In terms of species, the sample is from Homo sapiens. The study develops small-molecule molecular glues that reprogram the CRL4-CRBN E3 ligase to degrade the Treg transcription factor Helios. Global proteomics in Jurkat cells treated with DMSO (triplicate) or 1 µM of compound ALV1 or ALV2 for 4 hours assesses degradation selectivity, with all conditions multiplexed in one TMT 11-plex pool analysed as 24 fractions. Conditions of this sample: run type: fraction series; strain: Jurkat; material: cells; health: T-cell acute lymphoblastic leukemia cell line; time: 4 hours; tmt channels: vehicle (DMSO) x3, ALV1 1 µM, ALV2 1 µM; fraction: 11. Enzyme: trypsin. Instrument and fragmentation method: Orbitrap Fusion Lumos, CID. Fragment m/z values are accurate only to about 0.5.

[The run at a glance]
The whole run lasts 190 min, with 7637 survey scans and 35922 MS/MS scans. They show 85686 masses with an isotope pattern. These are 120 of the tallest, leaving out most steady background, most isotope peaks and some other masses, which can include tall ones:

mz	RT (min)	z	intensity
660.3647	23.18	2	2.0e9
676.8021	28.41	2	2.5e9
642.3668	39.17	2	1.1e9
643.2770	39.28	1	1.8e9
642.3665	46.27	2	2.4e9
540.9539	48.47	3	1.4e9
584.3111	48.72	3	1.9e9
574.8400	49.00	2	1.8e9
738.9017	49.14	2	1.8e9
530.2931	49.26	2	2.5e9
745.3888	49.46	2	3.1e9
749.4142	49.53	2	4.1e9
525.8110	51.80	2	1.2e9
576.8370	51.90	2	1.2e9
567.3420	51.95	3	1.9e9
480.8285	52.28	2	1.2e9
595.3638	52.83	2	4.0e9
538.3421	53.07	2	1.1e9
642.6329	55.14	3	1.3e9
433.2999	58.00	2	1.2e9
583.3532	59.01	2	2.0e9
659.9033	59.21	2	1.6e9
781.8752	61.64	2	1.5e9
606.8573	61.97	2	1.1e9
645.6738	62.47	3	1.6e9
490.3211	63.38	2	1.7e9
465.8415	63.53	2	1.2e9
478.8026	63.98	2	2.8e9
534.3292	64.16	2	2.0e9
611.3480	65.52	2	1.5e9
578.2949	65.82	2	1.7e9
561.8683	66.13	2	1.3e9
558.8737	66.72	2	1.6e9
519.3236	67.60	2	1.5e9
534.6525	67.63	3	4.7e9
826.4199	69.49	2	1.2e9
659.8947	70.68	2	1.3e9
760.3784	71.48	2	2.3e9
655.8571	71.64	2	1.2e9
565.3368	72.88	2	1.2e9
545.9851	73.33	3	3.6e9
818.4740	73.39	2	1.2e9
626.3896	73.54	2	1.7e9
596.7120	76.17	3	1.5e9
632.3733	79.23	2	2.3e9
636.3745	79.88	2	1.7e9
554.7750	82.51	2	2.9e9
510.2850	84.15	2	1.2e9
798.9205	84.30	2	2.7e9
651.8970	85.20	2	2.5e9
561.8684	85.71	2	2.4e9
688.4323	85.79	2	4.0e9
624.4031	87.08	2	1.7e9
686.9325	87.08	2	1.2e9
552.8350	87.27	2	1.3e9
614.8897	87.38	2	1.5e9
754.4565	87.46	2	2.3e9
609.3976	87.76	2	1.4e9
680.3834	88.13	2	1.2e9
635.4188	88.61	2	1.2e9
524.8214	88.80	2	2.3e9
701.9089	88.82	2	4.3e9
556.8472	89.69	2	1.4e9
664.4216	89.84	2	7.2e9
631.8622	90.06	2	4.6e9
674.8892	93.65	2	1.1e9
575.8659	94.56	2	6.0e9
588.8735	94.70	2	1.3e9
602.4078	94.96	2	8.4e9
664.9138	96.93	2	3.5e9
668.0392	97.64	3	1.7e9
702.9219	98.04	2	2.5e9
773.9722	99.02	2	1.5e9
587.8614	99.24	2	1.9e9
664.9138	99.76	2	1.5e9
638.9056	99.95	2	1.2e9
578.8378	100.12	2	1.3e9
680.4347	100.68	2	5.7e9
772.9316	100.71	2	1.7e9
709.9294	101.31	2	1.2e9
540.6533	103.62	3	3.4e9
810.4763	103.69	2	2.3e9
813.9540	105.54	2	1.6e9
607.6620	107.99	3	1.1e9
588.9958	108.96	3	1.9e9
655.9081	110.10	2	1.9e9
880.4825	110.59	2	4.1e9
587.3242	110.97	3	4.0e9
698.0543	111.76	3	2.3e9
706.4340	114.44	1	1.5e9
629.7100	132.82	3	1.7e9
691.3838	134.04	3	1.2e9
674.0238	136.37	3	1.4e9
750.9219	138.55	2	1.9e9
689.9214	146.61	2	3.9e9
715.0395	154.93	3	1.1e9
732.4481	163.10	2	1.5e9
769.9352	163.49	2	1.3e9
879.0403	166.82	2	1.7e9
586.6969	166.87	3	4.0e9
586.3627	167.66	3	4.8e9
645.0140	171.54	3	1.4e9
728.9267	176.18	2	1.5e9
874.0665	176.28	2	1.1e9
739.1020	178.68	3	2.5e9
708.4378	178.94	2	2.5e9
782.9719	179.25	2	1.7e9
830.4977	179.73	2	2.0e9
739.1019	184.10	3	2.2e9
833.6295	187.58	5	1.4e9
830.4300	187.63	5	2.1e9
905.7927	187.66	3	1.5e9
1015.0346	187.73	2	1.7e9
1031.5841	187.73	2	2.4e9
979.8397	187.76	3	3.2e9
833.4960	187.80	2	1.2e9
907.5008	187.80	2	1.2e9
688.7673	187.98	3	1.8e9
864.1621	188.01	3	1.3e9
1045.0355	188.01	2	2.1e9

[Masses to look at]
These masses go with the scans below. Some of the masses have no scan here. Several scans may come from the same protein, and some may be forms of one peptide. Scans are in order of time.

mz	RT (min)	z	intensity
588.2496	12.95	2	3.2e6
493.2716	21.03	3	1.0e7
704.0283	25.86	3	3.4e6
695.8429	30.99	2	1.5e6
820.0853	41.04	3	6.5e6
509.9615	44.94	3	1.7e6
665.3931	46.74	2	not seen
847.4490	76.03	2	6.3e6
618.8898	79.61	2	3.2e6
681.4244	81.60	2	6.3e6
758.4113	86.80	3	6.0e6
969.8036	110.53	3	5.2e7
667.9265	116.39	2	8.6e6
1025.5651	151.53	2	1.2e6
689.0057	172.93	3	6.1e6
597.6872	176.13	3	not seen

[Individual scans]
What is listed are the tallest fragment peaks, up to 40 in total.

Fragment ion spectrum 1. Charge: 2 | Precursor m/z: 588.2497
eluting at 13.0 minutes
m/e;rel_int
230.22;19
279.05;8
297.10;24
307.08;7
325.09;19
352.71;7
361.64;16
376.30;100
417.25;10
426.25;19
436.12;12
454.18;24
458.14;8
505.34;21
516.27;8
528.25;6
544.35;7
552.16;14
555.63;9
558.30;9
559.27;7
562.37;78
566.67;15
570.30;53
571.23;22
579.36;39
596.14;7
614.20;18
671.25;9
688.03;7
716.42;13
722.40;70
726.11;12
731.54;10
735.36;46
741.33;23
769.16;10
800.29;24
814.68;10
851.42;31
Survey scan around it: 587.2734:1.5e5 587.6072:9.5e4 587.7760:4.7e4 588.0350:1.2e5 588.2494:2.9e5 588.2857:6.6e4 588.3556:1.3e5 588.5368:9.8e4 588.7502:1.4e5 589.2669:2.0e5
Fragment annotation: -
Best hit: unassigned

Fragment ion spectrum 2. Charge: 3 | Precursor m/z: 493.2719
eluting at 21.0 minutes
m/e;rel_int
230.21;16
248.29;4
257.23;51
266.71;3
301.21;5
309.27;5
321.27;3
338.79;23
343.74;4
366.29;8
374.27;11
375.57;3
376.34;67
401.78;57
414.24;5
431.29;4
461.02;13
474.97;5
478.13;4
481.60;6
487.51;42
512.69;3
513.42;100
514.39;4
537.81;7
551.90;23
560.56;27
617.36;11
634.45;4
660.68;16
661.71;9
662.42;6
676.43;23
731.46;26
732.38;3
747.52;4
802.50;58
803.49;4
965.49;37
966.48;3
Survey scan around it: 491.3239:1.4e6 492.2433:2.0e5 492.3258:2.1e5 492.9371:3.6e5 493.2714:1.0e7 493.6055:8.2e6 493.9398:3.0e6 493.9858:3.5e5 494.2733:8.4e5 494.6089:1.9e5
Fragment annotation:
257.23,y2^2+
301.21,b1
309.27,b4^2+
338.79,y3^2+
374.27,y4^2+
376.34,y1
401.78,b6^2+
431.29,y5^2+
487.51,precursor-H2O^3+
513.42,y2
514.39,y2 M+1
551.90,b8^2+
617.36,b4
676.43,y3
731.46,b5
732.38,b5 M+1
747.52,y4
802.50,b6
803.49,b6 M+1
965.49,b7
966.48,b7 M+1
Best hit: [+229.1629]-AC[+57.0215]VGNAYHK[+229.1629], probability 99%
From: Nuclear pore complex protein Nup50 (NUP50, Q9UKX7)

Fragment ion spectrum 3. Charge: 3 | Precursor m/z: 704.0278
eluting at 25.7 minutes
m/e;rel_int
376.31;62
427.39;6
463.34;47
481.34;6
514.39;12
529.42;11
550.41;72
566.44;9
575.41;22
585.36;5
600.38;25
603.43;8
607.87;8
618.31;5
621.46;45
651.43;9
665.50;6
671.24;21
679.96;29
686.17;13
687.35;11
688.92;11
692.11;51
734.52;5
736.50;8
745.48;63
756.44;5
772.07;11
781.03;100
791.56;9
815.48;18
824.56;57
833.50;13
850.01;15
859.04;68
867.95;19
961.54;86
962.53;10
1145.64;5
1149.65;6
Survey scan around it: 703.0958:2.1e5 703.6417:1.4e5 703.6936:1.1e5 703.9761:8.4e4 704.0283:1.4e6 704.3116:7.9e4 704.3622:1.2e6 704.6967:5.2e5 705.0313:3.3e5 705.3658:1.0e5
Fragment annotation:
376.31,y1
463.34,y2
481.34,b7^2+
550.41,y3
566.44,y10-H2O^2+
575.41,y10^2+
600.38,b4-H2O
603.43,y4-H2O
607.87,b10-H2O^2+
618.31,b4
621.46,y4
651.43,b11-H2O^2+
679.96,b12-H2O^2+
688.92,b12^2+
734.52,y5
736.50,b13-H2O^2+
745.48,b13^2+
772.07,b14-H2O^2+
781.03,b14^2+
791.56,y6
815.48,b6-H2O or b15-H2O^2+
824.56,b15^2+
833.50,b6
859.04,b16-H2O^2+
867.95,b16^2+
961.54,b7
962.53,b7 M+1
1145.64,b9
1149.65,y10
Best hit: [+229.1629]-TN[+0.9840]GDSQQPSSSGLASSK[+229.1629], probability 85%; something else, probability 15%
From: Nuclear pore complex protein Nup50 (NUP50, Q9UKX7)

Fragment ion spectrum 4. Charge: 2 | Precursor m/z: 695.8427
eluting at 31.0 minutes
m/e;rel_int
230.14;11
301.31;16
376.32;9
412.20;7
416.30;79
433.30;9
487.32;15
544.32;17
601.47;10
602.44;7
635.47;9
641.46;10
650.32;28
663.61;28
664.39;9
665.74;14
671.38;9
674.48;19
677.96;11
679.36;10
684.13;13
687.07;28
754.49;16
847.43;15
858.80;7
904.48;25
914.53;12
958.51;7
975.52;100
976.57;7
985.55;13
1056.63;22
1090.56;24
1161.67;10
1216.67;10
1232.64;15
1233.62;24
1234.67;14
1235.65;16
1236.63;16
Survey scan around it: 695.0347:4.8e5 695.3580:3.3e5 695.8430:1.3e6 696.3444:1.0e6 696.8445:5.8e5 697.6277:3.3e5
Fragment annotation:
301.31,b1
416.30,b2
487.32,b3
544.32,b4
641.46,b5
687.07,precursor-H2O^2+
754.49,b6
847.43,y7
904.48,y8
914.53,b7
958.51,y9-NH3
975.52,y9
976.57,y9 M+1
985.55,b8
1056.63,b9
1090.56,y10
1216.67,b10
Best hit: [+229.1629]-ADAGPLC[+57.0215]AAC[+57.0215]R, probability 99%
From: E3 ubiquitin-protein ligase RNF187 (RNF187, Q5TA31)

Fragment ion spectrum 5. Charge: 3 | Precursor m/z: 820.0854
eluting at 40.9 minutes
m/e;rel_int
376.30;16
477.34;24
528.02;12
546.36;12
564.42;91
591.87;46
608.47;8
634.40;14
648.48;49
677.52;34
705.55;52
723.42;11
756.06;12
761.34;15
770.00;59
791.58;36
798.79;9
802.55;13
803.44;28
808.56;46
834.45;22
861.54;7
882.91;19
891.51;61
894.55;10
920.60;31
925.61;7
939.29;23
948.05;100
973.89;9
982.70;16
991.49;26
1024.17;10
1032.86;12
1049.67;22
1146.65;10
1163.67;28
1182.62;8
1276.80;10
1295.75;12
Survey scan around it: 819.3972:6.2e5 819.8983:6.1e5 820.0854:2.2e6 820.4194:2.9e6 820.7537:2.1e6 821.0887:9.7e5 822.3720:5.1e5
Fragment annotation:
376.30,y1
477.34,y2
528.02,b7^2+
546.36,y3-H2O
564.42,y3
591.87,b8^2+
608.47,b3
648.48,b9^2+
677.52,y4
705.55,b10^2+
723.42,b4
770.00,b11^2+
791.58,y5
834.45,b12^2+
891.51,b13^2+
894.55,b6
920.60,y6
948.05,b14^2+
982.70,b15-H2O^2+
991.49,b15^2+
1049.67,y7
1146.65,y8-NH3
1163.67,y8
1182.62,b8
1276.80,y9
1295.75,b9
Best hit: [+229.1629]-IQHN[+0.9840]GNC[+57.0215]QLNEENLSTK[+229.1629], probability 85%; [+229.1629]-IQHNGN[+0.9840]C[+57.0215]QLNEENLSTK[+229.1629], probability 5%
Localization is not certain.
From: Splicing regulatory glutamine/lysine-rich protein 1 (SREK1, Q8WXA9)

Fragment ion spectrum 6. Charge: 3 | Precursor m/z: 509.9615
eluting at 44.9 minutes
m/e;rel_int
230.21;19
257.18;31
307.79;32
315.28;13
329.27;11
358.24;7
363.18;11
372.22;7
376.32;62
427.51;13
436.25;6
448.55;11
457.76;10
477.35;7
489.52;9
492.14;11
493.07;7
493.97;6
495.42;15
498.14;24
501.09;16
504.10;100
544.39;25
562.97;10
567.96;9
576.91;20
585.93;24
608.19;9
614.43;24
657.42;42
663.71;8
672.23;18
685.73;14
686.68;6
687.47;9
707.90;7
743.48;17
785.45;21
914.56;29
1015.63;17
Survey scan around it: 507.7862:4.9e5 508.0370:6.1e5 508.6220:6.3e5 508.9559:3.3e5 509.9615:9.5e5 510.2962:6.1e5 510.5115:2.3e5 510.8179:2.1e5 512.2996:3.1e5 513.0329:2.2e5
Fragment annotation:
257.18,y2^2+
307.79,y3^2+
329.27,b3^2+ or y6^3+
358.24,b1
372.22,y4^2+
376.32,y1
427.51,y5-H2O^2+
436.25,y5^2+
457.76,b5^2+
495.42,y2-H2O
504.10,precursor-H2O^3+
544.39,b2
567.96,b7-H2O^2+
576.91,b7^2+ or y7-H2O^2+
585.93,y7^2+
614.43,y3
657.42,b3
743.48,y4
785.45,b4
914.56,b5
1015.63,b6
Best hit: [+229.1629]-QWLQETHK[+229.1629], probability 99%
From: SEC14-like protein 1 (SEC14L1, Q92503)

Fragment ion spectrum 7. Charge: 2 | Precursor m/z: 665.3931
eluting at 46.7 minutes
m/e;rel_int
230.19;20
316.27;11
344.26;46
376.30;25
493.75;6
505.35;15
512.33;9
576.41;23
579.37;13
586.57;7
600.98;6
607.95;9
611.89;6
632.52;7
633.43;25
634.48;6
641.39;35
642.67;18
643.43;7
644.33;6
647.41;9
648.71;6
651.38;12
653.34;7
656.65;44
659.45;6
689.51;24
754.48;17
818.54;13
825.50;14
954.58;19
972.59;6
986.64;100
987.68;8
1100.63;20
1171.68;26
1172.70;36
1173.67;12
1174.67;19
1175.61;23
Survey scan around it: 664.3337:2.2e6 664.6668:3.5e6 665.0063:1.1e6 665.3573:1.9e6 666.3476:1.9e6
Fragment annotation:
316.27,a1
344.26,b1
376.30,y1
493.75,y7^2+
505.35,y2
512.33,b3
576.41,y3
641.39,b4
656.65,precursor-H2O^2+
689.51,y4
754.48,b5
818.54,y5
825.50,b6
954.58,b7
986.64,y7
987.68,y7 M+1
Best hit: [+229.1629]-NPAELAEK[+229.1629], probability 99%
From: Ataxin-1-like (ATXN1L, P0C7T5)

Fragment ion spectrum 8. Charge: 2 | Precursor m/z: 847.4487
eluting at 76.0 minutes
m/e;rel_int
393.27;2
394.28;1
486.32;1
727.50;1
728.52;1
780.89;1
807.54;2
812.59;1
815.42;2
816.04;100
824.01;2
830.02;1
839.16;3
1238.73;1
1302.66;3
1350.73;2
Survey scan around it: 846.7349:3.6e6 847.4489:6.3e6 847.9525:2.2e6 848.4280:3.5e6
Fragment annotation:
393.27,y3
486.32,b2
727.50,b4
Best hit: [+229.1629]-QQLQLM[+15.9949]AQDAFR, probability 90%
From: Death domain-associated protein 6 (DAXX, Q9UER7)

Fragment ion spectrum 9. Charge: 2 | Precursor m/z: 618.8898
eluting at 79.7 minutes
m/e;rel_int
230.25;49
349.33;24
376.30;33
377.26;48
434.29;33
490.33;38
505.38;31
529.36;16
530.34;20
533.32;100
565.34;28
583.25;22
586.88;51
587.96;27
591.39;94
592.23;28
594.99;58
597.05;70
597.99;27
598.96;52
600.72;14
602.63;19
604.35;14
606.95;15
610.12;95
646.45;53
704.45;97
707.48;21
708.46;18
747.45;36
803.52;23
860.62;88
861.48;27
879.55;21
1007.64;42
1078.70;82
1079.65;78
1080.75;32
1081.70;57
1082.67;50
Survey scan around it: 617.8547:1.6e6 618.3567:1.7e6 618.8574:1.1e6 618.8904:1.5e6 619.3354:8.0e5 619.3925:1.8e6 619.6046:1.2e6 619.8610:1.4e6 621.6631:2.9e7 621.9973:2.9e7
Fragment annotation:
349.33,a1
376.30,y1
377.26,b1
434.29,b2
490.33,y2
505.38,a3
533.32,b3
591.39,y3
592.23,y3 M+1
610.12,precursor-H2O^2+
646.45,b4
704.45,y4
747.45,b5
803.52,y5
860.62,y6
Best hit: [+229.1629]-FGVITNK[+229.1629], probability 99%
From: Thioredoxin domain-containing protein 11 (TXNDC11, Q6PKC3)

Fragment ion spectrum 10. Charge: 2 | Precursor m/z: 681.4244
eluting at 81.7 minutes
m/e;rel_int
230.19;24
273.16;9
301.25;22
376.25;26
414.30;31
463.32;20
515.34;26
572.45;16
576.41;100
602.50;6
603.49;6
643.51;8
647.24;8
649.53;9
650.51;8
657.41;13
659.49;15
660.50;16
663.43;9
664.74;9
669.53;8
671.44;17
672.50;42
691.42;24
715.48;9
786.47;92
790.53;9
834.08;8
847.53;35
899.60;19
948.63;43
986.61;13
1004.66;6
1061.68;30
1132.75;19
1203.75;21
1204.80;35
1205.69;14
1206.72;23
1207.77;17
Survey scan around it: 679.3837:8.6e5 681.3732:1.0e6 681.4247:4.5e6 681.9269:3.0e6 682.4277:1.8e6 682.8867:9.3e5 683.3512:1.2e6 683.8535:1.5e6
Fragment annotation:
273.16,a1
301.25,b1
376.25,y1
414.30,b2
463.32,y2
515.34,b3
572.45,b4
576.41,y3
671.44,b5
672.50,precursor-H2O^2+
691.42,y4
786.47,b6
790.53,y5
847.53,y6
899.60,b7
948.63,y7
986.61,b8
1061.68,y8
Best hit: [+229.1629]-ALTGVDLSK[+229.1629], probability 99%
From: Flotillin-2 (FLOT2, Q14254)

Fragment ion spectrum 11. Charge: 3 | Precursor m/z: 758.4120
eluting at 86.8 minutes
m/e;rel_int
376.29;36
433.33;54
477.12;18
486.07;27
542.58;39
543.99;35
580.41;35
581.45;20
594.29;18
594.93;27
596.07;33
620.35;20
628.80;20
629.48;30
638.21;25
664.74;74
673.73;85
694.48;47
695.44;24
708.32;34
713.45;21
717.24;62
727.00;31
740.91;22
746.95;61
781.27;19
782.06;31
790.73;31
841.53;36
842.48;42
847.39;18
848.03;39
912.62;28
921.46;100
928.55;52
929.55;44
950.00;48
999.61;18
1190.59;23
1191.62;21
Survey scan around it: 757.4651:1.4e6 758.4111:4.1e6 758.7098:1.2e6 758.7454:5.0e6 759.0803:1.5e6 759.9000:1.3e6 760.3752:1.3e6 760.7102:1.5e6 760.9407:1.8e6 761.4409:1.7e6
Fragment annotation:
376.29,y1
433.33,y2
543.99,b9^2+
580.41,y3
594.29,y9^2+ or b10^2+
628.80,b11-H2O^2+
638.21,b11^2+
673.73,b12^2+
694.48,y4
695.44,y4 M+1
717.24,b13^2+
790.73,b14^2+
841.53,y5
847.39,b15^2+
921.46,b16^2+
928.55,y6
999.61,y7
Best hit: K[+229.1629]TDPSSLGATSASFNFGK[+229.1629], probability 95%
From: Nuclear pore complex protein Nup50 (NUP50, Q9UKX7)

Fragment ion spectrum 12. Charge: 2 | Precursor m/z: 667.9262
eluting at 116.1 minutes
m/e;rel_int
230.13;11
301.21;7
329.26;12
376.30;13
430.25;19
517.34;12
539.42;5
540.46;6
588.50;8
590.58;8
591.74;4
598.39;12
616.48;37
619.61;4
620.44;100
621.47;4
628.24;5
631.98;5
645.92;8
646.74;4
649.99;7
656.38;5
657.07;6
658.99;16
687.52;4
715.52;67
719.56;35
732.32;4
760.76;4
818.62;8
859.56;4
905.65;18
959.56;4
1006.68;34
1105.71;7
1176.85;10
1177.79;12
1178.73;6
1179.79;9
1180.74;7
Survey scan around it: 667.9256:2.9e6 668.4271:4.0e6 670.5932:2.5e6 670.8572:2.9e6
Fragment annotation:
301.21,a1
329.26,b1
376.30,y1
430.25,b2
517.34,b3
588.50,a4
598.39,b4-H2O
616.48,b4
620.44,y3
621.47,y3 M+1
658.99,precursor-H2O^2+
687.52,a5
715.52,b5
719.56,y4
818.62,y5
905.65,y6
959.56,b7
1006.68,y7
Best hit: [+229.1629]-VTSVVPFK[+229.1629], probability 99%
From: Activity-dependent neuroprotector homeobox protein 2 (ADNP2, Q6IQ32)

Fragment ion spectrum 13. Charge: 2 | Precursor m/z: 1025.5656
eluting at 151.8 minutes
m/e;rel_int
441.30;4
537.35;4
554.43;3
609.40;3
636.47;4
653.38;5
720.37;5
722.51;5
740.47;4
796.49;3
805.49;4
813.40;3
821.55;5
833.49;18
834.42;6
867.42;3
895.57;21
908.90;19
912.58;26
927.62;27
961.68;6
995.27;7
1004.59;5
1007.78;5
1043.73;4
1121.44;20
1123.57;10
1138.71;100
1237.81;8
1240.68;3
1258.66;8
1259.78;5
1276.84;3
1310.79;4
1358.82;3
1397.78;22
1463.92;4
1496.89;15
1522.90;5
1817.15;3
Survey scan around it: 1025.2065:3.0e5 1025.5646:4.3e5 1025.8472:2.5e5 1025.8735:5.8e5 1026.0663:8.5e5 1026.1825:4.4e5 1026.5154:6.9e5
Fragment annotation:
441.30,b4
537.35,b5-NH3
554.43,b5
636.47,b6-NH3
653.38,b6
796.49,b7-NH3
805.49,y12^2+
895.57,b8-NH3
912.58,b8
927.62,y6
1123.57,b10
1138.71,y8
1237.81,y9
1397.78,y10
1496.89,y11
Best hit: NNVLIVC[+57.0215]VPNPPIDEK[+229.1629], probability 90%
From: Nuclear pore complex protein Nup50 (NUP50, Q9UKX7)

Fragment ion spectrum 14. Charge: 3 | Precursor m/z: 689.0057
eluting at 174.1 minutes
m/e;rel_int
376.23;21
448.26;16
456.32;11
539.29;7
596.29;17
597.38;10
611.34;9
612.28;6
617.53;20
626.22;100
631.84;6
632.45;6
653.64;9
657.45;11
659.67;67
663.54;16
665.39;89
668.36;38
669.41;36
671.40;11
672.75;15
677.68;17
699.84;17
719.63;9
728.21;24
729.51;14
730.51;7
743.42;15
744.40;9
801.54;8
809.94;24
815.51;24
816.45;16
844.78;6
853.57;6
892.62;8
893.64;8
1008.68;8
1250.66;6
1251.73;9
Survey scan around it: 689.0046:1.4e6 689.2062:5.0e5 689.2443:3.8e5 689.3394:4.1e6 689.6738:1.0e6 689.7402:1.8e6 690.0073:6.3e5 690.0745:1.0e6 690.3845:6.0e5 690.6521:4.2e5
Fragment annotation: -
Best hit: no peptide assigned

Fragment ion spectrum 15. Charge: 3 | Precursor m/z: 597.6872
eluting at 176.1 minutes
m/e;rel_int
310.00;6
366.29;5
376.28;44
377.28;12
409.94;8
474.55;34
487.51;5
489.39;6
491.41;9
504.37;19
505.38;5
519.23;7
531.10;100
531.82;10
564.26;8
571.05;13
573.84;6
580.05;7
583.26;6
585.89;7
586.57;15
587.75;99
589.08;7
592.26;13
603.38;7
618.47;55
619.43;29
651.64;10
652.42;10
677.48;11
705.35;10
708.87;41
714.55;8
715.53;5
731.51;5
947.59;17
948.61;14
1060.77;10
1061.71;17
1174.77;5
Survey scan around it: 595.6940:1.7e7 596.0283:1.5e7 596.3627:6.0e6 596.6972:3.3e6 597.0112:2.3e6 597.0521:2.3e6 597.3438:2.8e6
Fragment annotation:
310.00,y3^2+
366.29,y4^2+
376.28,y1
377.28,y1 M+1
409.94,b5^2+
474.55,b6^2+
504.37,y2
505.38,y2 M+1
531.10,b7^2+
564.26,a3
587.75,b8^2+
592.26,b3
618.47,y3
619.43,y3 M+1
677.48,a4
705.35,b4
708.87,b10^2+
714.55,y4-NH3
731.51,y4
947.59,b6
1060.77,b7
Best hit: [+229.1629]-TM[+15.9949]NILELINQK[+229.1629], probability 99%
From: Phospholipid-transporting ATPase IF (ATP11B, Q9Y2G3)

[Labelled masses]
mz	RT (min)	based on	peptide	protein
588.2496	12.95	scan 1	not assigned	-
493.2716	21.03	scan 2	[+229.1629]-AC[+57.0215]VGNAYHK[+229.1629]	NUP50
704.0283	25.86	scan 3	[+229.1629]-TN[+0.9840]GDSQQPSSSGLASSK[+229.1629]	NUP50
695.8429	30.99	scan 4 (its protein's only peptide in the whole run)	[+229.1629]-ADAGPLC[+57.0215]AAC[+57.0215]R	RNF187 (rests on one peptide)
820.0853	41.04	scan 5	[+229.1629]-IQHN[+0.9840]GNC[+57.0215]QLNEENLSTK[+229.1629] (site uncertain)	SREK1
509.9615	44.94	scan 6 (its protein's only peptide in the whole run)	[+229.1629]-QWLQETHK[+229.1629]	SEC14L1 (rests on one peptide)
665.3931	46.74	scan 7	[+229.1629]-NPAELAEK[+229.1629]	ATXN1L
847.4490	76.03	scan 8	[+229.1629]-QQLQLM[+15.9949]AQDAFR	DAXX
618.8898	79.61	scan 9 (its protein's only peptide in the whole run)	[+229.1629]-FGVITNK[+229.1629]	TXNDC11 (rests on one peptide)
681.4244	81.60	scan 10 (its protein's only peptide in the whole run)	[+229.1629]-ALTGVDLSK[+229.1629]	FLOT2 (rests on one peptide)
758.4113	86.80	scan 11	K[+229.1629]TDPSSLGATSASFNFGK[+229.1629]	NUP50
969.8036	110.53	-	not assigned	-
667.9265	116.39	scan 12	[+229.1629]-VTSVVPFK[+229.1629]	ADNP2
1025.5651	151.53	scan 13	NNVLIVC[+57.0215]VPNPPIDEK[+229.1629]	NUP50
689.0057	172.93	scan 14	not assigned	-
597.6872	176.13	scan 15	[+229.1629]-TM[+15.9949]NILELINQK[+229.1629]	ATP11B

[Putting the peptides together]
- Scans 2, 3, 11 and 13: 4 peptides of Nuclear pore complex protein Nup50 (NUP50, Q9UKX7). These scans cover residues 133-158, 258-275 and 422-437 of its 468 residues.